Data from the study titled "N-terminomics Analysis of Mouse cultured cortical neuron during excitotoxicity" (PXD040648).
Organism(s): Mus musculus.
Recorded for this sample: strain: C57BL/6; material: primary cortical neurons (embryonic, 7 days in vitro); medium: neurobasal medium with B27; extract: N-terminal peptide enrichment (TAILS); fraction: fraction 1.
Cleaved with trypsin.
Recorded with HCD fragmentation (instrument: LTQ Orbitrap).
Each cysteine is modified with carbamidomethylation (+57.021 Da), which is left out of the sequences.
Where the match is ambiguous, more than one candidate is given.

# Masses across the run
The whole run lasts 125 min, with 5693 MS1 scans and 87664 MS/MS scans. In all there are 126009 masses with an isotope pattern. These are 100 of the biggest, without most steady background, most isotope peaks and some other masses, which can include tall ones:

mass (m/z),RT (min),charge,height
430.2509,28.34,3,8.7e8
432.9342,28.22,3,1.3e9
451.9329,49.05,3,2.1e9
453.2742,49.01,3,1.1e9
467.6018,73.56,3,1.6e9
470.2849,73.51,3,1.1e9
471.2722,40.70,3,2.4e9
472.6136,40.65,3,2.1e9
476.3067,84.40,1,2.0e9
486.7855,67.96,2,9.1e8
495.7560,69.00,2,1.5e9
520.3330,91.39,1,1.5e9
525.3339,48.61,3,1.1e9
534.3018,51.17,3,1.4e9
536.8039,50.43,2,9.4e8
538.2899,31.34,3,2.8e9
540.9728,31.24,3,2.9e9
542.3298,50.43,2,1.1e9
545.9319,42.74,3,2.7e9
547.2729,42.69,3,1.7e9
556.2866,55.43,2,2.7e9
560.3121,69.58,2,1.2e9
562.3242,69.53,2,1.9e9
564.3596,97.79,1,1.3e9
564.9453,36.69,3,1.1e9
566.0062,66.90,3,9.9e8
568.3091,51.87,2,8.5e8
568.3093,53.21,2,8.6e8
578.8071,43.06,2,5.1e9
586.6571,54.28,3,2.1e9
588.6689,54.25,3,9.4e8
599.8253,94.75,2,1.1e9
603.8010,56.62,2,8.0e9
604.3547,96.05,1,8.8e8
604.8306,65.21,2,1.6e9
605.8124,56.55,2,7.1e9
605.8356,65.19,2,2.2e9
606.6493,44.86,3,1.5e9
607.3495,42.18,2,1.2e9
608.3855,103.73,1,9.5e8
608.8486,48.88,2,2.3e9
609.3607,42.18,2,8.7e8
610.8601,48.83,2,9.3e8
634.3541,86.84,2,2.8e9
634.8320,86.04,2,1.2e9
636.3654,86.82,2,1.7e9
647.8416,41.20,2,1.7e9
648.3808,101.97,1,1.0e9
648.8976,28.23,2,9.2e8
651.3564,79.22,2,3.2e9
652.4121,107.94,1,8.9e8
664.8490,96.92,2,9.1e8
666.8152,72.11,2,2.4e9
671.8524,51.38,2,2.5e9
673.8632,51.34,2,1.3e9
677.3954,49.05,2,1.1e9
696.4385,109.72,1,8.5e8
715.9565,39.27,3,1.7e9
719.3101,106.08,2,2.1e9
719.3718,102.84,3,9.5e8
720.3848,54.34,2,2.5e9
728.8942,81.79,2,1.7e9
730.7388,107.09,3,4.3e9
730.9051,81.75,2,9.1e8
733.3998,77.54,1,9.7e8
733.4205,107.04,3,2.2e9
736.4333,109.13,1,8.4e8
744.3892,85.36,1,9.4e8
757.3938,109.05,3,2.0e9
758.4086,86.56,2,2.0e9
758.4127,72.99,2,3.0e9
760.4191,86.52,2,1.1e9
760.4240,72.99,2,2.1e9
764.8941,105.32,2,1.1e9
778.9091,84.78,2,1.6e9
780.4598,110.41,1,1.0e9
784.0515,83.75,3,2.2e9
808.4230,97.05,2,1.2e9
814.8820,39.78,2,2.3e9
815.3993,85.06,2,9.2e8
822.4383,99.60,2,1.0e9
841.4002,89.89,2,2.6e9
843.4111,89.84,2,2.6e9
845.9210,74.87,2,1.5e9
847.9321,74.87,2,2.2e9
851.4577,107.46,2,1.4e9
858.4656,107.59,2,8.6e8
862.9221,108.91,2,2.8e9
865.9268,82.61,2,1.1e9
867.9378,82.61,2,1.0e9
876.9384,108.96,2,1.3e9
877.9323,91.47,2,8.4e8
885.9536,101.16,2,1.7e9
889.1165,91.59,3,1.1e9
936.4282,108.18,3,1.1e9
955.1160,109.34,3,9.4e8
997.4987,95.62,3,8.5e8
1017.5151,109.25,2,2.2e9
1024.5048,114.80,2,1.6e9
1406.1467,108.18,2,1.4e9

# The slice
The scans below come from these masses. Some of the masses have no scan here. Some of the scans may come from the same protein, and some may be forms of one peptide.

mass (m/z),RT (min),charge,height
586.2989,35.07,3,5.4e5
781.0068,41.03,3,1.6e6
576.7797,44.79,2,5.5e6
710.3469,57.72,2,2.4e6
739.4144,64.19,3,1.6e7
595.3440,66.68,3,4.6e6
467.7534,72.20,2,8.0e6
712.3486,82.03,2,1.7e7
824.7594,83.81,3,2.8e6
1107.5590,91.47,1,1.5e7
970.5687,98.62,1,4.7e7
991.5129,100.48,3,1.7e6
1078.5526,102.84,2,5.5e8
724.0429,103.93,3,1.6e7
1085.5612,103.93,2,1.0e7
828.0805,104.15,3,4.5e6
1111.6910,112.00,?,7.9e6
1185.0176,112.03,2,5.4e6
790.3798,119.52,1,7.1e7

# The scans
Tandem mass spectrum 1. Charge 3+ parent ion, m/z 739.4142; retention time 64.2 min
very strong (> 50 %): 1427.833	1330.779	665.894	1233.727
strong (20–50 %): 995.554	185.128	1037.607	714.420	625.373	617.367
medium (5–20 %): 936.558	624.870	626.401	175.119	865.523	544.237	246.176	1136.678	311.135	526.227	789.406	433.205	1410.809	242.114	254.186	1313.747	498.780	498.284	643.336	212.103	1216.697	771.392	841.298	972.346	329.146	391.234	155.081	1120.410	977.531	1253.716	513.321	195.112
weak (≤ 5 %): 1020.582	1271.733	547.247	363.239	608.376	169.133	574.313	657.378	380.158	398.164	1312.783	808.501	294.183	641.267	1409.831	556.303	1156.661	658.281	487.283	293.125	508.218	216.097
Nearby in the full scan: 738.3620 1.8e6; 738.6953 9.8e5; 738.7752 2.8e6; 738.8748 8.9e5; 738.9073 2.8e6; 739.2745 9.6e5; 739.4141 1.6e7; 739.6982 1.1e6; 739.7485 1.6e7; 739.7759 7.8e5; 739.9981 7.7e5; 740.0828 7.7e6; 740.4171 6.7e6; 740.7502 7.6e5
Assigned peaks:
  175.12 y1 +R
  808.50 y6
  865.52 y7 +G
  936.56 y8 +A
  1037.61 y9 +T
  1136.68 y10 +V
  1233.73 y11 +P
  617.37 y11²⁺
  1330.78 y12 +P
  665.89 y12²⁺
  1427.83 y13 +P
  714.42 y13²⁺
  246.18 b2 +[Dimethyl:2H(4)]-VN
  487.28 b5 +PGS
  574.31 b6 +S
  789.41 b8 +SQ
  1020.58 y9-NH3
  1216.70 y11-NH3
  1313.75 y12-NH3
  657.38 y12-NH3²⁺
  1409.83 y13-H2O
  1410.81 y13-NH3
  977.53 y19-NH3²⁺
  556.30 b6-H2O
  643.34 b7-H2O
  771.39 b8-H2O
  155.08 internal PG
  195.11 internal PP
  212.10 internal NP
  216.10 internal SQ
  242.11 internal PGS
  294.18 internal PPV
  329.15 internal PGSS
  391.23 internal PPPV
  544.24 internal PGSSSQ
Best hit: [Dimethyl:2H(4)]-VNPGSSSQPPPVTAGSLSWK[Dimethyl:2H(4)]R - strong

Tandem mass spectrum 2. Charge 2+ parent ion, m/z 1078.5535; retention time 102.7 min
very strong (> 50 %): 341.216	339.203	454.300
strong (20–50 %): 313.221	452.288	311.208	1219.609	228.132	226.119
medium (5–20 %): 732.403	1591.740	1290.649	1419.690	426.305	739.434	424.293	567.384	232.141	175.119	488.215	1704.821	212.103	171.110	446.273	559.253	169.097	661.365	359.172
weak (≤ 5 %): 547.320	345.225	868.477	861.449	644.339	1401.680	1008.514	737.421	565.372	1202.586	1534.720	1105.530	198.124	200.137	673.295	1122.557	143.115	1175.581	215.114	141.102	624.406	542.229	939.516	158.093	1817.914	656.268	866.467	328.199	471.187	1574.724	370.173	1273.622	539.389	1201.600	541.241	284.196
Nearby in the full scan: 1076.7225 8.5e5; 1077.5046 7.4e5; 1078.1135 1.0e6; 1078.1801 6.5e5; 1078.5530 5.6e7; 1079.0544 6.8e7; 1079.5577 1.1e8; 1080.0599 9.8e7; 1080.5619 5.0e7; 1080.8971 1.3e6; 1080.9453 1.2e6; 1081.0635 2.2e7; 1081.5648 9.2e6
Assigned peaks: nothing assigned
Best hit: unknown

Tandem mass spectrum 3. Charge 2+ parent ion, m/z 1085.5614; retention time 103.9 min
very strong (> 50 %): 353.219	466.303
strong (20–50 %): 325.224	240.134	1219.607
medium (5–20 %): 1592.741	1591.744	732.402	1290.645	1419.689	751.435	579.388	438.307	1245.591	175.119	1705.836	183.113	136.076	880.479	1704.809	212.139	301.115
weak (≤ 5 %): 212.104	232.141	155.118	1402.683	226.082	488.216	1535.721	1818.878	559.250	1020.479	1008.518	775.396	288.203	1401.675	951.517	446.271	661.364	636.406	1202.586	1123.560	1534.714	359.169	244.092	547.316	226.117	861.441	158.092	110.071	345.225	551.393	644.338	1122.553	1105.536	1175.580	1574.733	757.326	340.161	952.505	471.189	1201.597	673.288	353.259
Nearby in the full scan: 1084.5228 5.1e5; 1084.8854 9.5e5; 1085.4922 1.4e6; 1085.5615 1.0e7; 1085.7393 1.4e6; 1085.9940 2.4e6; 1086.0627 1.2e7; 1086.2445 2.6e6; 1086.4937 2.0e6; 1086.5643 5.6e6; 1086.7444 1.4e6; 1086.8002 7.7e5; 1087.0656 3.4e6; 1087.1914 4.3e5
Assigned peaks:
  175.12 y1 +R
  232.14 y2 +G
  345.23 y3 +I
  446.27 y4 +T
  547.32 y5 +T
  661.36 y6 +N
  732.40 y7 +A
  861.44 y8 +E
  1008.52 y9 +F
  1122.55 y10 +N
  1219.61 y11 +P
  1290.65 y12 +A
  1419.69 y13 +E
  1534.71 y14 +D
  1591.74 y15 +G
  1704.81 y16 +L
  183.11 b2 +[Dimethyl]-PG
  240.13 b3 +G
  353.22 b4 +L
  466.30 b5 +L
  579.39 b6 +L
  636.41 b7 +G
  751.44 b8 +D
  880.48 b9 +E
  951.52 b10 +A
  158.09 y1-NH3
  644.34 y6-NH3
  1105.54 y10-NH3
  1201.60 y11-H2O
  1202.59 y11-NH3
  1401.68 y13-H2O
  155.12 a2
  212.14 a3
  325.22 a4
  438.31 a5
  551.39 a6
  212.10 internal PN
  359.17 internal PNF
  488.22 internal PNFE
  559.25 internal PNFEA
  1123.56 y10+i
  1402.68 y13-H2O+i
  1535.72 y14+i
  1592.74 y15+i
Best hit: [Dimethyl]-PGGLLLGDEAPNFEANTTIGR - strong

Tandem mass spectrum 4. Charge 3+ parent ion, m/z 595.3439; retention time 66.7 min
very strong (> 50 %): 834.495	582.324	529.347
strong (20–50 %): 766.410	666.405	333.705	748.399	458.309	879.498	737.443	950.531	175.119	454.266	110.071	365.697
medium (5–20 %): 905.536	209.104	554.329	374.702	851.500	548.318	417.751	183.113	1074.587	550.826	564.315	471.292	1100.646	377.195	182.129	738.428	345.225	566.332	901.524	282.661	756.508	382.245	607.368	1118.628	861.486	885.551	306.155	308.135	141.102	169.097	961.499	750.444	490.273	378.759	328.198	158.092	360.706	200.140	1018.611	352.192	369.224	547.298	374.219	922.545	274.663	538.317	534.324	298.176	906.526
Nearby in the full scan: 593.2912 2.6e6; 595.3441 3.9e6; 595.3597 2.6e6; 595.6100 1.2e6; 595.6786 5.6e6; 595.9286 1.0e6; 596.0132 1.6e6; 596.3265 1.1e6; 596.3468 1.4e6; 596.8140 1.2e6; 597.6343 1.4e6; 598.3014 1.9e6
Assigned peaks: nothing assigned
Best hit: not identified

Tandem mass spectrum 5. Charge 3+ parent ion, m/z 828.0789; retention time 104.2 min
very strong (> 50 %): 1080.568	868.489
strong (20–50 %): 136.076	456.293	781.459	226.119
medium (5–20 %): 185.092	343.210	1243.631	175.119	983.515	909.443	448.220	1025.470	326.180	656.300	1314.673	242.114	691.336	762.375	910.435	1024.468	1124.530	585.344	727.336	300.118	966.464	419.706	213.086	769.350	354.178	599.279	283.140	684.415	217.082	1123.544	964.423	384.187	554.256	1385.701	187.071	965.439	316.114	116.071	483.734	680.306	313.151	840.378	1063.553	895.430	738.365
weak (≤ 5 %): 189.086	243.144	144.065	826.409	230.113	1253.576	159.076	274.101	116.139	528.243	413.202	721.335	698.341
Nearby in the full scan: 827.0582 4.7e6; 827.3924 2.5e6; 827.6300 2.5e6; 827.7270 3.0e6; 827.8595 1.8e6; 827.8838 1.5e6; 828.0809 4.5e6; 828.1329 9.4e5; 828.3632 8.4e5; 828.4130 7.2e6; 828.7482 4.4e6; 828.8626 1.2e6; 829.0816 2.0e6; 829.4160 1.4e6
Assigned peaks:
  175.12 y1 +R
  343.21 y3 +PA
  456.29 y4 +L
  781.46 y7 +PVE
  868.49 y8 +S
  983.52 y9 +D
  1080.57 y10 +P
  1243.63 y11 +Y
  1314.67 y12 +A
  1385.70 y13 +A
  185.09 b2 +[Acetyl]-AA
  242.11 b3 +G
  554.26 b6 +PQS
  769.35 b9 +SGA
  840.38 b10 +A
  326.18 y3-NH3
  1063.55 y10-NH3
  680.31 b8-H2O
  159.08 internal SA
  213.09 internal PD
  226.12 internal PQ
  230.11 internal SAA
  283.14 internal GPQ
  300.12 internal PDS
  313.15 internal PQS
  354.18 internal AGPQ
  413.20 internal SPVE
  528.24 internal PQSSGA
  136.08 immonium Y
Best hit: [Acetyl]-AAGPQSSGAAVSAAAYPDSPVELPAR - very strong

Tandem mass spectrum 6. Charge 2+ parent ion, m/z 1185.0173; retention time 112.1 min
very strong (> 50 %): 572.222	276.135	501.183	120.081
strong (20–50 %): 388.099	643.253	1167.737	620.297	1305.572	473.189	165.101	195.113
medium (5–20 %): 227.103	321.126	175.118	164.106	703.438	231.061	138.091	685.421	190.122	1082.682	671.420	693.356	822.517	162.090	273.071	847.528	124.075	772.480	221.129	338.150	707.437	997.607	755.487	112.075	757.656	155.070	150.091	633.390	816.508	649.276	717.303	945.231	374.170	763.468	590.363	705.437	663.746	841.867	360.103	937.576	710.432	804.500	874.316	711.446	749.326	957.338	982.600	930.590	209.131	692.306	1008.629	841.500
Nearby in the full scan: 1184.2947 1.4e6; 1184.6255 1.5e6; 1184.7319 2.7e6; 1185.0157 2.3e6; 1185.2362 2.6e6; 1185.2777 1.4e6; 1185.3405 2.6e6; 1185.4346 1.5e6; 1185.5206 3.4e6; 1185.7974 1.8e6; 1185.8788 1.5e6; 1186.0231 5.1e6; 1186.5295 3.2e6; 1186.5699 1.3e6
Assigned peaks:
  175.12 y1 +R
  620.30 y6
  1305.57 y12
  321.13 b2 +[Acetyl]-MF
  374.17 y3-NH3
  717.30 y7-H2O
  120.08 immonium F
Best hit: [Acetyl]-MFQIPEFEPSEQEDASATDR - weak

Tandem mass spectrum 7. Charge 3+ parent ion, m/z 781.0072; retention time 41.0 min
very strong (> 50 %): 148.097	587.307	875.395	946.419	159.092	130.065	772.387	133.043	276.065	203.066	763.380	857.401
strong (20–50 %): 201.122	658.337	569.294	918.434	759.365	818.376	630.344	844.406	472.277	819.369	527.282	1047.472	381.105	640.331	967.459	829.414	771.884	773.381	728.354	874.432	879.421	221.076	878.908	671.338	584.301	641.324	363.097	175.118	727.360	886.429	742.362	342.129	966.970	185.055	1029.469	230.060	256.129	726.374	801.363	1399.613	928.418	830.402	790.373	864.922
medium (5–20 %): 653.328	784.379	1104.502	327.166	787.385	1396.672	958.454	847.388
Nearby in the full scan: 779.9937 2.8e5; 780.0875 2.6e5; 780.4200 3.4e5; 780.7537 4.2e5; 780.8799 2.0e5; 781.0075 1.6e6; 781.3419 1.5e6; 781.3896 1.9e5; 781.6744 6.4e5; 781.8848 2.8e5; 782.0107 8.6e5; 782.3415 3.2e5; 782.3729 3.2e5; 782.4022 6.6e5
Assigned peaks:
  221.08 y2 +DS
  381.11 y3 +C
  472.28 b4
  587.31 b5 +D
  658.34 b6 +A
  818.38 b7 +C
  875.40 b8 +G
  946.42 b9 +A
  1047.47 b10 +T
  1104.50 b11 +G
  787.39 b15²⁺
  844.41 b17²⁺ +GG
  203.07 y2-H2O
  363.10 y3-H2O
  569.29 b5-H2O
  640.33 b6-H2O
  641.32 b6-NH3
  928.42 b9-H2O
  1029.47 b10-H2O
  1399.61 b14-H2O
  878.91 b18-H2O²⁺
  879.42 b18-NH3²⁺
  201.12 a2
  630.34 a6
  790.37 a7
  918.43 a9
  256.13 internal TGP
  276.07 internal CD
  327.17 internal ATGP
  527.28 internal PTDK[Dimethyl]G
  584.30 internal PTDK[Dimethyl]GG
  133.04 immonium C(cam)
  159.09 immonium W
Best hit: EVSK[Dimethyl]DACGATGPTDK[Dimethyl]GGSWCDS - strong

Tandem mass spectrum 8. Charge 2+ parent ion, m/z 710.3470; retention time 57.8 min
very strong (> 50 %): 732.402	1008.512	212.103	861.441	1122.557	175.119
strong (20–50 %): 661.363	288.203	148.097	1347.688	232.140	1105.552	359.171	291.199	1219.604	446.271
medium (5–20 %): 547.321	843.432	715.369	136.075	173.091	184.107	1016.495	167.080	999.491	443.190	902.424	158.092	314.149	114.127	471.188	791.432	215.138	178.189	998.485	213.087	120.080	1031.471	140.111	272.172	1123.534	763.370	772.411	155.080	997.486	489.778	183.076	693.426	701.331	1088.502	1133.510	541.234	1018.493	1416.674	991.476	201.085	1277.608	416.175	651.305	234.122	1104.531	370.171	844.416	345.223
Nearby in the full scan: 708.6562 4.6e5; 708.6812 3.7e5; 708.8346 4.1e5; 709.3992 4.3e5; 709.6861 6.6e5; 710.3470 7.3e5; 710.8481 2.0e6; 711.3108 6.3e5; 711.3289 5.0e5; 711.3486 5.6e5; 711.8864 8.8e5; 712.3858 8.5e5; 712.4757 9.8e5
Against scan 3, this peptide measures about 750.43 Da lighter. The peaks in common include scan 3's y4, y5, y6, y7, y8, y9, y10 and y11. Shifted by that mass: scan 3's b10 to 201.09 (b2 here).
Assigned peaks:
  175.12 y1 +R
  232.14 y2 +G
  345.22 y3 +I
  446.27 y4 +T
  547.32 y5 +T
  661.36 y6 +N
  732.40 y7 +A
  861.44 y8 +E
  1008.51 y9 +F
  1122.56 y10 +N
  1219.60 y11 +P
  201.09 b2 +EA
  158.09 y1-NH3
  715.37 y7-NH3
  843.43 y8-H2O
  844.42 y8-NH3
  991.48 y9-NH3
  1104.53 y10-H2O
  183.08 b2-H2O
  541.23 b5-H2O
  173.09 a2
  701.33 prec-H2O²⁺
  184.11 internal PN-CO
  212.10 internal PN
  215.14 internal TI
  359.17 internal PNF
  416.18 internal EANT
  120.08 immonium F
Best hit: EAPNFEANTTIGR - very strong

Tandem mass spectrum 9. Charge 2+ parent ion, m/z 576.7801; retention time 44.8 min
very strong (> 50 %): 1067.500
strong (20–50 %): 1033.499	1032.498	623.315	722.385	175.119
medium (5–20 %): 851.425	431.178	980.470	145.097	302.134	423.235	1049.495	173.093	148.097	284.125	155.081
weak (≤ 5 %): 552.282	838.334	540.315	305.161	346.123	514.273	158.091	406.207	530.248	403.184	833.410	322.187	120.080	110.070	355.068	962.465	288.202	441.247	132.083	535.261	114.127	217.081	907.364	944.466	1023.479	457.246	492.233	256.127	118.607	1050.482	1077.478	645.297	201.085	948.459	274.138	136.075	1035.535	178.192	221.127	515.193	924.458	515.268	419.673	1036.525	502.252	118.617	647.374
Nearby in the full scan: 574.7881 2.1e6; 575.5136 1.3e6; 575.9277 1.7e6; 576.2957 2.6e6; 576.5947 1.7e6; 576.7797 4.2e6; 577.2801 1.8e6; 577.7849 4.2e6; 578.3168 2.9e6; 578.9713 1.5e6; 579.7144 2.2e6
Assigned peaks:
  175.12 y1 +R
  322.19 y2 +F
  423.24 y3 +T
  552.28 y4 +E
  623.32 y5 +A
  722.39 y6 +V
  851.43 y7 +E
  980.47 y8 +E
  1067.50 y9 +S
  173.09 b2 +[Dimethyl]-GS
  302.13 b3 +E
  431.18 b4 +E
  530.25 b5 +V
  158.09 y1-NH3
  305.16 y2-NH3
  406.21 y3-NH3
  833.41 y7-H2O
  962.47 y8-H2O
  1049.50 y9-H2O
  1050.48 y9-NH3
  155.08 b2-H2O
  284.13 b3-H2O
  145.10 a2
  274.14 a3
  403.18 a4
  502.25 a5
  201.09 internal AE
  217.08 internal SE
  346.12 internal SEE
  120.08 immonium F
Best hit: [Dimethyl]-GSEEVAETFR - strong

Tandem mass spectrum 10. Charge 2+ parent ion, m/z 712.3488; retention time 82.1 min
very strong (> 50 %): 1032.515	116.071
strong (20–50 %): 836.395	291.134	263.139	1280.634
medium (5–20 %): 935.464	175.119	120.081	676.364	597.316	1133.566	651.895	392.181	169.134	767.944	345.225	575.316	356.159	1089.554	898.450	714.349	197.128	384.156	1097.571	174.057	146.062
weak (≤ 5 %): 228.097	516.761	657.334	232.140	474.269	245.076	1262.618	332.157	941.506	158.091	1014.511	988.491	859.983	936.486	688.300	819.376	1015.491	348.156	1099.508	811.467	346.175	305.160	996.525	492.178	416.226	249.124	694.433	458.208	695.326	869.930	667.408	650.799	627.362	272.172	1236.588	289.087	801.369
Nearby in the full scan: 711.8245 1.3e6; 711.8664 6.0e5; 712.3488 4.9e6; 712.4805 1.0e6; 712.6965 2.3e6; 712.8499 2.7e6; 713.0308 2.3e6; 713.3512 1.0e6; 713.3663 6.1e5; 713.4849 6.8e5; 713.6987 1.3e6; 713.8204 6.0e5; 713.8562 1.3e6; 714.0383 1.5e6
Assigned peaks:
  175.12 y1 +R
  232.14 y2 +G
  345.23 y3 +L
  474.27 y4 +E
  575.32 y5 +T
  676.36 y6 +T
  836.40 y7 +C
  935.46 y8 +V
  1032.52 y9 +P
  516.76 y9²⁺
  1133.57 y10 +T
  1280.63 y11 +F
  291.13 b2 +[Dimethyl]-DF
  392.18 b3 +T
  158.09 y1-NH3
  819.38 y7-NH3
  1014.51 y9-H2O
  1015.49 y9-NH3
  1262.62 y11-H2O
  116.07 a1
  263.14 a2
  169.13 internal PV-CO
  197.13 internal PV
  249.12 internal FT
  346.18 internal FTP
  458.21 internal TPVC
  492.18 internal CTTE
  688.30 internal PVCTTE
  120.08 immonium F
Best hit: [Dimethyl]-DFTPVCTTELGR - strong

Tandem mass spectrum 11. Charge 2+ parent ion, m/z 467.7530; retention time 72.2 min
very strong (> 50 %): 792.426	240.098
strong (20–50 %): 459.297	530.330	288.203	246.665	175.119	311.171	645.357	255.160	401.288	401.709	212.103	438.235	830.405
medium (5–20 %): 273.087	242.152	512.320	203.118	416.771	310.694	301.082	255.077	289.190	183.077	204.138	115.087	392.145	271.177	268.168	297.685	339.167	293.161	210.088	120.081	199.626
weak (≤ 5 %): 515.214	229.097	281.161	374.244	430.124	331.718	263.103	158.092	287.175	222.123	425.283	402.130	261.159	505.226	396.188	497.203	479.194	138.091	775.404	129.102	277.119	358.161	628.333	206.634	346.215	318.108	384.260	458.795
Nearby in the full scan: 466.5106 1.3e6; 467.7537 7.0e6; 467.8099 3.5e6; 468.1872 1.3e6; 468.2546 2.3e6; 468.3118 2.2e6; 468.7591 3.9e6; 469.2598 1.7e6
Assigned peaks:
  175.12 y1 +R
  288.20 y2 +L
  401.29 y3 +I
  530.33 y4 +E
  645.36 y5 +D
  792.43 y6 +F
  158.09 y1-NH3
  271.18 y2-NH3
  384.26 y3-NH3
  512.32 y4-H2O
  628.33 y5-NH3
  775.40 y6-NH3
  115.09 a1
  358.16 internal DEI
  392.15 internal FDE
  505.23 internal FDEI
  120.08 immonium F
Best hit: [Dimethyl]-NFDEILR - strong

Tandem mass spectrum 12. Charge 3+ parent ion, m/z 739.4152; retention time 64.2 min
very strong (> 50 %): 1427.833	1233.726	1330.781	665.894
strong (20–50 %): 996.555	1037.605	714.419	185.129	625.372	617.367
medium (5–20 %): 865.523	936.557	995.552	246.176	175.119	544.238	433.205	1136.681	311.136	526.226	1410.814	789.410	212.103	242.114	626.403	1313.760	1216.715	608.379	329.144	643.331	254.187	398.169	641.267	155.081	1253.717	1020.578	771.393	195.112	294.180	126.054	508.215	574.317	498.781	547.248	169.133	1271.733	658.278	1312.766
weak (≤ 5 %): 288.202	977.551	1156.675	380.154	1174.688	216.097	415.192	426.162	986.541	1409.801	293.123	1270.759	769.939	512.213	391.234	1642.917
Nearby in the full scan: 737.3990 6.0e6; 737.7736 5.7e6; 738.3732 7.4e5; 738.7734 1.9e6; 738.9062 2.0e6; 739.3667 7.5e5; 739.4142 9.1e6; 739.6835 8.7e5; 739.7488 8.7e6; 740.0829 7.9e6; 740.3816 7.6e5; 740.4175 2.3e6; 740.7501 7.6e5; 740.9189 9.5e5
Same precursor as scan 1 and at about the same time. Shared peaks include that scan's y9, y10, y11, y11²⁺, y12, y12²⁺, y13 and y13²⁺.
Assigned peaks:
  175.12 y1 +R
  608.38 y4 +SWK[Dimethyl:2H(4)]
  865.52 y7 +GSL
  936.56 y8 +A
  1037.61 y9 +T
  1136.68 y10 +V
  1233.73 y11 +P
  617.37 y11²⁺
  1330.78 y12 +P
  665.89 y12²⁺
  1427.83 y13 +P
  714.42 y13²⁺
  1642.92 y15 +SQ
  246.18 b2 +[Dimethyl:2H(4)]-VN
  574.32 b6
  789.41 b8 +SQ
  1020.58 y9-NH3
  1312.77 y12-H2O
  1313.76 y12-NH3
  1410.81 y13-NH3
  769.94 y14-NH3²⁺
  643.33 b7-H2O
  771.39 b8-H2O
  155.08 internal PG
  195.11 internal PP
  212.10 internal NP
  216.10 internal SQ
  242.11 internal PGS
  294.18 internal PPV
  329.14 internal PGSS
  391.23 internal PPPV
  544.24 internal PGSSSQ
Best hit: [Dimethyl:2H(4)]-VNPGSSSQPPPVTAGSLSWK[Dimethyl:2H(4)]R - strong

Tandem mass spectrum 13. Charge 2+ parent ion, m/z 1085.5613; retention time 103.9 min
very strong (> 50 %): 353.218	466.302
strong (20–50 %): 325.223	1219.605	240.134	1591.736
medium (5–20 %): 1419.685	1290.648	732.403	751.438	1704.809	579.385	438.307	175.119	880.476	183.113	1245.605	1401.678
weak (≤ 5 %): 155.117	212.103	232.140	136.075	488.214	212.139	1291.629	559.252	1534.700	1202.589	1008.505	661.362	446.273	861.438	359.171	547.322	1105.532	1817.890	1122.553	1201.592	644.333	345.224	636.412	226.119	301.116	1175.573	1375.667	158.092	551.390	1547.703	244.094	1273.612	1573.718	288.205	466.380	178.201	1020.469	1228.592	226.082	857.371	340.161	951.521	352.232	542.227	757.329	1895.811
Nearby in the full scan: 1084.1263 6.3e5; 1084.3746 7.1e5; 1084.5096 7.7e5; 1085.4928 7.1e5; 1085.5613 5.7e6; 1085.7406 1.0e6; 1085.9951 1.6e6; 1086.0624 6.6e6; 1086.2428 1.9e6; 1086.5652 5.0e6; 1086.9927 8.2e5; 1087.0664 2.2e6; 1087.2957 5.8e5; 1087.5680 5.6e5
Same precursor as scan 3 and at about the same time. Recurring here: scan 3's y9, y10, y11, y12, y13, y14, y15 and y16.
Assigned peaks:
  175.12 y1 +R
  232.14 y2 +G
  345.22 y3 +I
  446.27 y4 +T
  547.32 y5 +T
  661.36 y6 +N
  732.40 y7 +A
  861.44 y8 +E
  1008.51 y9 +F
  1122.55 y10 +N
  1219.61 y11 +P
  1290.65 y12 +A
  1419.69 y13 +E
  1534.70 y14 +D
  1591.74 y15 +G
  1704.81 y16 +L
  1817.89 y17 +L
  183.11 b2 +[Dimethyl]-PG
  240.13 b3 +G
  353.22 b4 +L
  466.30 b5 +L
  579.39 b6 +L
  636.41 b7 +G
  751.44 b8 +D
  880.48 b9 +E
  951.52 b10 +A
  158.09 y1-NH3
  644.33 y6-NH3
  1105.53 y10-NH3
  1201.59 y11-H2O
  1202.59 y11-NH3
  1273.61 y12-NH3
  1401.68 y13-H2O
  1573.72 y15-H2O
  155.12 a2
  212.14 a3
  325.22 a4
  438.31 a5
  551.39 a6
  212.10 internal PN
  359.17 internal PNF
  488.21 internal PNFE
  559.25 internal PNFEA
Best hit: [Dimethyl]-PGGLLLGDEAPNFEANTTIGR - strong

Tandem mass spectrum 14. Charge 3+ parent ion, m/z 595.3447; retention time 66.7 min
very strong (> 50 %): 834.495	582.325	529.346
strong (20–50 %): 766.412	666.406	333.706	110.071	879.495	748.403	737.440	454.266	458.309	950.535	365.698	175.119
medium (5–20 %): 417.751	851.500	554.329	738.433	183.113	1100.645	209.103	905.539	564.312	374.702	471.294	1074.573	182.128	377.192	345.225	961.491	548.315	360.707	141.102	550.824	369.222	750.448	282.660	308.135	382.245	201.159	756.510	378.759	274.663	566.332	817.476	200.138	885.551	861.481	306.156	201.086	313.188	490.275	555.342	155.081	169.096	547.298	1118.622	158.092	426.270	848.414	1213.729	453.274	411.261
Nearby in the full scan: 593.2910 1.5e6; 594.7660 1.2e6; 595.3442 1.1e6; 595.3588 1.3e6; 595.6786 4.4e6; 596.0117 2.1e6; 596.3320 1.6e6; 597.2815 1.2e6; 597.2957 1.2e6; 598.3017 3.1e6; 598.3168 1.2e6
Assigned peaks: nothing assigned
Best hit: unknown

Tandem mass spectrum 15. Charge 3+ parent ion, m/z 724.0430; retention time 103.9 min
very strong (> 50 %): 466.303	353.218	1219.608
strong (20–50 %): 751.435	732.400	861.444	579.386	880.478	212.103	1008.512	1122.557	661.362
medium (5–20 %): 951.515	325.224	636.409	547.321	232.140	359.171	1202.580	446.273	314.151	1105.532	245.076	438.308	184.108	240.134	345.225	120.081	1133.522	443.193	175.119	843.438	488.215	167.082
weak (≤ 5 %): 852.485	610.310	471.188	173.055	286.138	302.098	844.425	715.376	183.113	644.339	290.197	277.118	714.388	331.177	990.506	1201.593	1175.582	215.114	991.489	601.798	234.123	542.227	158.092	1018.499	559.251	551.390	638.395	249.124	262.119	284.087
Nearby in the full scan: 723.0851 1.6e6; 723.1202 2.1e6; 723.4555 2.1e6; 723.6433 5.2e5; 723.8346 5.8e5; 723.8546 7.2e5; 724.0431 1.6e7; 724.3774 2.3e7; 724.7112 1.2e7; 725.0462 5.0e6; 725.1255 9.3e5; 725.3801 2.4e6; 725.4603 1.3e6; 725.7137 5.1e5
Same neutral mass as scan 13, at another charge and at about the same time. Shared peaks include that scan's y4, y5, y6, y7, y8, y9, y10 and y11.
Assigned peaks:
  175.12 y1 +R
  232.14 y2 +G
  345.23 y3 +I
  446.27 y4 +T
  547.32 y5 +T
  661.36 y6 +N
  732.40 y7 +A
  861.44 y8 +E
  1008.51 y9 +F
  1122.56 y10 +N
  1219.61 y11 +P
  610.31 y11²⁺
  183.11 b2 +[Dimethyl]-PG
  240.13 b3 +G
  353.22 b4 +L
  466.30 b5 +L
  579.39 b6 +L
  636.41 b7 +G
  751.44 b8 +D
  880.48 b9 +E
  951.52 b10 +A
  158.09 y1-NH3
  215.11 y2-NH3
  644.34 y6-NH3
  714.39 y7-H2O
  715.38 y7-NH3
  843.44 y8-H2O
  844.43 y8-NH3
  990.51 y9-H2O
  991.49 y9-NH3
  1105.53 y10-NH3
  1201.59 y11-H2O
  1202.58 y11-NH3
  601.80 y11-NH3²⁺
  325.22 a4
  438.31 a5
  551.39 a6
  852.49 a9
  173.06 internal GD
  184.11 internal PN-CO
  212.10 internal PN
  234.12 internal NF-CO
  245.08 internal DE
  249.12 internal FE-CO
  262.12 internal NF
  277.12 internal FE
  284.09 internal GDE-H2O
  286.14 internal LGD
  302.10 internal GDE
  359.17 internal PNF
  488.22 internal PNFE
  559.25 internal PNFEA
  120.08 immonium F
Best hit: [Dimethyl]-PGGLLLGDEAPNFEANTTIGR - strong

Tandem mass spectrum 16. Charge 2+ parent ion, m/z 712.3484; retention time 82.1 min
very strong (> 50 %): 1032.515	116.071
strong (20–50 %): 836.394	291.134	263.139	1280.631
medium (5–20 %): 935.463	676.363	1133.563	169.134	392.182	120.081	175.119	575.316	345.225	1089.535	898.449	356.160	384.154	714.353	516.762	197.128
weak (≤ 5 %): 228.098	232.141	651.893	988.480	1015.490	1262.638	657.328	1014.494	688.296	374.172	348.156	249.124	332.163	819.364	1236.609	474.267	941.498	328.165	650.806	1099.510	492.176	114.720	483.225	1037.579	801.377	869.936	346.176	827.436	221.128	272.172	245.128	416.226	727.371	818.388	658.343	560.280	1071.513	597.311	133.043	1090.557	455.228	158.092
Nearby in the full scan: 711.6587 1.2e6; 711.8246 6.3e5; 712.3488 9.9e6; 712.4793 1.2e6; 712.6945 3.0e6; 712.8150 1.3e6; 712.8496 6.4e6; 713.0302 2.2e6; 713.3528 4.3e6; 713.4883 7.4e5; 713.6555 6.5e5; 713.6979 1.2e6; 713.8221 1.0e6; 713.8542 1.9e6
The same precursor as scan 10 and at about the same time. Shared peaks include that scan's y5, y6, y7, y8, y9, y9²⁺, y10 and y11.
Assigned peaks:
  175.12 y1 +R
  232.14 y2 +G
  345.23 y3 +L
  474.27 y4 +E
  575.32 y5 +T
  676.36 y6 +T
  836.39 y7 +C
  935.46 y8 +V
  1032.52 y9 +P
  516.76 y9²⁺
  1133.56 y10 +T
  1280.63 y11 +F
  291.13 b2 +[Dimethyl]-DF
  392.18 b3 +T
  158.09 y1-NH3
  818.39 y7-H2O
  819.36 y7-NH3
  1015.49 y9-NH3
  374.17 b3-H2O
  116.07 a1
  263.14 a2
  169.13 internal PV-CO
  197.13 internal PV
  221.13 internal FT-CO
  249.12 internal FT
  328.17 internal FTP-H2O
  346.18 internal FTP
  492.18 internal CTTE
  688.30 internal PVCTTE
  120.08 immonium F
  133.04 immonium C(cam)
Best hit: [Dimethyl]-DFTPVCTTELGR - strong

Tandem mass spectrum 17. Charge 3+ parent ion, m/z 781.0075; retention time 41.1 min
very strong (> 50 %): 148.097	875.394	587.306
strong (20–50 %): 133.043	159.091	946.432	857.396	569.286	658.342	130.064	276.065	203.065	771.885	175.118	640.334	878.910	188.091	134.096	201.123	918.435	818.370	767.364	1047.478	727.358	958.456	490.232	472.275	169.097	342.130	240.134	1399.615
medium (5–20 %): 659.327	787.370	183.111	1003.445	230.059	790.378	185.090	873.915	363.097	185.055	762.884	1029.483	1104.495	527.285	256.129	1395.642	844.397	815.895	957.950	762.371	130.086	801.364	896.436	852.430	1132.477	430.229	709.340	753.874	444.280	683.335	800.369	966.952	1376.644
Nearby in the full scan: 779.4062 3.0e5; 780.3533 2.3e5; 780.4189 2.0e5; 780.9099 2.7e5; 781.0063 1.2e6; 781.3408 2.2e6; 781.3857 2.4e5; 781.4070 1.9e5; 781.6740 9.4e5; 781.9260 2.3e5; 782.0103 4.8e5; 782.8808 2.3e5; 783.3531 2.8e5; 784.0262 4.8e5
The same precursor as scan 7 and at about the same time. The peaks in common include that scan's b6, b7, b8, b9, b10, b11, b15²⁺ and b17²⁺.
Assigned peaks:
  472.28 b4
  587.31 b5 +D
  658.34 b6 +A
  818.37 b7 +C
  875.39 b8 +G
  946.43 b9 +A
  1047.48 b10 +T
  1104.50 b11 +G
  787.37 b15²⁺
  815.90 b16²⁺ +G
  844.40 b17²⁺ +G
  203.07 y2-H2O
  363.10 y3-H2O
  569.29 b5-H2O
  640.33 b6-H2O
  800.37 b7-H2O
  857.40 b8-H2O
  1029.48 b10-H2O
  1399.62 b14-H2O
  878.91 b18-H2O²⁺
  201.12 a2
  444.28 a4
  790.38 a7
  918.44 a9
  256.13 internal TGP
  276.07 internal CD
  430.23 internal SK[Dimethyl]DA
  527.29 internal PTDK[Dimethyl]G
  133.04 immonium C(cam)
  159.09 immonium W
Best hit: EVSK[Dimethyl]DACGATGPTDK[Dimethyl]GGSWCDS - strong

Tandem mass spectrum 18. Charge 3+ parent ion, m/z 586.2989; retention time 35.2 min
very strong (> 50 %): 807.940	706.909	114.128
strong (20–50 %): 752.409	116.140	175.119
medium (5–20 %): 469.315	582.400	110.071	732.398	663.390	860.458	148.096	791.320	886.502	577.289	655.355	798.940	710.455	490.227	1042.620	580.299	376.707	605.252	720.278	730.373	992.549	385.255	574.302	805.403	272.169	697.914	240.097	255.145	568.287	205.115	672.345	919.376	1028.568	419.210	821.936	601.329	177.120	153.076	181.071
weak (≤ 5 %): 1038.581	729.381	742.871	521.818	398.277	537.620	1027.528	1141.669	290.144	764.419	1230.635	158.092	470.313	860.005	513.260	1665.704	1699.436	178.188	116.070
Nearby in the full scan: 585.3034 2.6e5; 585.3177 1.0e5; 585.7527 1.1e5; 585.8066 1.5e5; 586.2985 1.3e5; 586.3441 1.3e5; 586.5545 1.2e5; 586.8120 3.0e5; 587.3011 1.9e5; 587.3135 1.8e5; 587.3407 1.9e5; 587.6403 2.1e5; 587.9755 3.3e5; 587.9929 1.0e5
Assigned peaks:
  175.12 y1 +R
  290.14 y2 +D
  490.23 y4 +AE
  605.25 y5 +D
  720.28 y6 +D
  791.32 y7 +A
  919.38 y8 +Q
  398.28 b3 +K[Dimethyl]IQ
  469.32 b4 +A
  582.40 b5 +L
  710.46 b6 +Q
  158.09 y1-NH3
  580.30 prec-H2O³⁺
Best hit: K[Dimethyl]IQALQQQADDAEDR - moderate / [Dimethyl]-KIQALQQQADDAEDR - very weak

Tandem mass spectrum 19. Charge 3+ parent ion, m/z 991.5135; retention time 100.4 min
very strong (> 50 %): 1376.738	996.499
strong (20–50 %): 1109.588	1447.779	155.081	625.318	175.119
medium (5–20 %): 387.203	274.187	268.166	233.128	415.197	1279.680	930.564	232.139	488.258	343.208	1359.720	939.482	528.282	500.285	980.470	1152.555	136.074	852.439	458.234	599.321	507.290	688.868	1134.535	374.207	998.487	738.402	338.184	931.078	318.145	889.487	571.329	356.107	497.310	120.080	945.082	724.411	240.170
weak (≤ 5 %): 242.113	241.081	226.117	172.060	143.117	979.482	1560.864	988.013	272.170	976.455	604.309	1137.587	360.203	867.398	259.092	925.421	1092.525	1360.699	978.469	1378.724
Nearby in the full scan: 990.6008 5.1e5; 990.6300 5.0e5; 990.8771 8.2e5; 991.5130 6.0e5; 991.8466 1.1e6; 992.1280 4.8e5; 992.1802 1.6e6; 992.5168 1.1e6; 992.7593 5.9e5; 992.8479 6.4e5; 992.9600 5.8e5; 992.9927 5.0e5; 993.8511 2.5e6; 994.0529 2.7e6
Assigned peaks:
  175.12 y1 +R
  232.14 y2 +G
  360.20 y3 +Q
  488.26 y4 +Q
  625.32 y5 +H
  738.40 y6 +I
  852.44 y7 +N
  939.48 y8 +S
  996.50 y9 +G
  1109.59 y10 +L
  1279.68 y12 +GL
  1376.74 y13 +P
  688.87 y13²⁺
  1447.78 y14 +A
  1560.86 y15 +L
  988.01 y19²⁺
  998.49 b10
  1152.56 b12 +PG
  978.47 y9-H2O
  979.48 y9-NH3
  1359.72 y13-NH3
  507.29 b6-H2O
  980.47 b10-H2O
  1134.54 b12-H2O
  143.12 a2
  155.08 internal GP
  226.12 internal QP
  242.11 internal GPS
  268.17 internal LGP
  318.15 internal GPY
  374.21 internal PYL
  415.20 internal PGPY
  528.28 internal PGPYL
  599.32 internal PGPYLA
  136.07 immonium Y
Best hit: GLGPSLTEDQPGPYLAPGLLGSNIHQQGR - very strong

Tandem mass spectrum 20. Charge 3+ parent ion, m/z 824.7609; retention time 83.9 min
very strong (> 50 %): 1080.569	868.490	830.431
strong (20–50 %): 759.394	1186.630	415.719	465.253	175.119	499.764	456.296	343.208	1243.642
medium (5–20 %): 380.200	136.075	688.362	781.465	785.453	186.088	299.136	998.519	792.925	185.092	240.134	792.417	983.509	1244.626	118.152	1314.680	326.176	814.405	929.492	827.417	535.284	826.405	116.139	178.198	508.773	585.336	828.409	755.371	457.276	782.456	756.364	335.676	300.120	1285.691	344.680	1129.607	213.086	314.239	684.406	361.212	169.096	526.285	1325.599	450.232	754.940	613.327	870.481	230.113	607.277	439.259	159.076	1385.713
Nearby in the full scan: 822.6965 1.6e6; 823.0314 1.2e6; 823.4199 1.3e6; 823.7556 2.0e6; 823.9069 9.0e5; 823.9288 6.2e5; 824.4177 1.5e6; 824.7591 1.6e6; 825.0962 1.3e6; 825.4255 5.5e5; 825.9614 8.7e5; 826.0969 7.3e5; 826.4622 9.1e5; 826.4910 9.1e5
Compared with scan 5, the neutral mass is about 9.95 Da lighter. Shared peaks include that scan's y4, y7, y8, y9, y10, y11, y12 and y13. Moved by the same mass: scan 5's b9 to 759.39, b10 to 830.43.
Assigned peaks:
  175.12 y1 +R
  343.21 y3 +PA
  456.30 y4 +L
  585.34 y5 +E
  684.41 y6 +V
  781.47 y7 +P
  868.49 y8 +S
  983.51 y9 +D
  1080.57 y10 +P
  1243.64 y11 +Y
  1314.68 y12 +A
  1385.71 y13 +A
  457.28 b5
  688.36 b8 +SSG
  759.39 b9 +A
  830.43 b10 +A
  929.49 b11 +V
  326.18 y3-NH3
  439.26 b5-H2O
  526.29 b6-H2O
  613.33 b7-H2O
  998.52 b12-H2O
  159.08 internal SA
  169.10 internal PA
  185.09 internal SP
  213.09 internal PD
  230.11 internal SAA
  300.12 internal PDS
  136.08 immonium Y
Best hit: [Dimethyl:2H(4)]-AAGPQSSGAAVSAAAYPDSPVELPAR - strong

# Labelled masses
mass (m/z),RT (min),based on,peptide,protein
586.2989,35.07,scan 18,K[Dimethyl]IQALQQQADDAEDR (site uncertain),Tpm4
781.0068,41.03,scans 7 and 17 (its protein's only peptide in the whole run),EVSK[Dimethyl]DACGATGPTDK[Dimethyl]GGSWCDS,Pick1 (rests on one peptide)
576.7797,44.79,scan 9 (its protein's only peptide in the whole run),[Dimethyl]-GSEEVAETFR,Bcat1 (rests on one peptide)
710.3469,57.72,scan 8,EAPNFEANTTIGR,Prdx6
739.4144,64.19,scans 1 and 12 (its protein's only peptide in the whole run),[Dimethyl:2H(4)]-VNPGSSSQPPPVTAGSLSWK[Dimethyl:2H(4)]R,Lmo4 (rests on one peptide)
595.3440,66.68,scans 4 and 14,no label,-
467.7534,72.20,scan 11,[Dimethyl]-NFDEILR,Prdx6
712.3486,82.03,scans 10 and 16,[Dimethyl]-DFTPVCTTELGR,Prdx6
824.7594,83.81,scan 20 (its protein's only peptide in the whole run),[Dimethyl:2H(4)]-AAGPQSSGAAVSAAAYPDSPVELPAR,Tmem42 (rests on one peptide)
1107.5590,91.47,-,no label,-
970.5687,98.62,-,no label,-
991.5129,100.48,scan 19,GLGPSLTEDQPGPYLAPGLLGSNIHQQGR,Bad
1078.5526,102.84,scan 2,no label,-
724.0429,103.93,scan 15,[Dimethyl]-PGGLLLGDEAPNFEANTTIGR,Prdx6
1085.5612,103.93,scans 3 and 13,[Dimethyl]-PGGLLLGDEAPNFEANTTIGR,Prdx6
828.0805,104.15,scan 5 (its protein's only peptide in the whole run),[Acetyl]-AAGPQSSGAAVSAAAYPDSPVELPAR,Tmem42 (rests on one peptide)
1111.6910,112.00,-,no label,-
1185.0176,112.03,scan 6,[Acetyl]-MFQIPEFEPSEQEDASATDR (uncertain),"Bad, if the peptide is right"
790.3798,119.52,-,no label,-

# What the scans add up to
- Scans 3, 8, 10, 11, 13, 15 and 16: 4 peptides of Peroxiredoxin-6 (Prdx6, O08709). These scans cover residues 2-22, 42-53 and 156-162 of its 224 residues.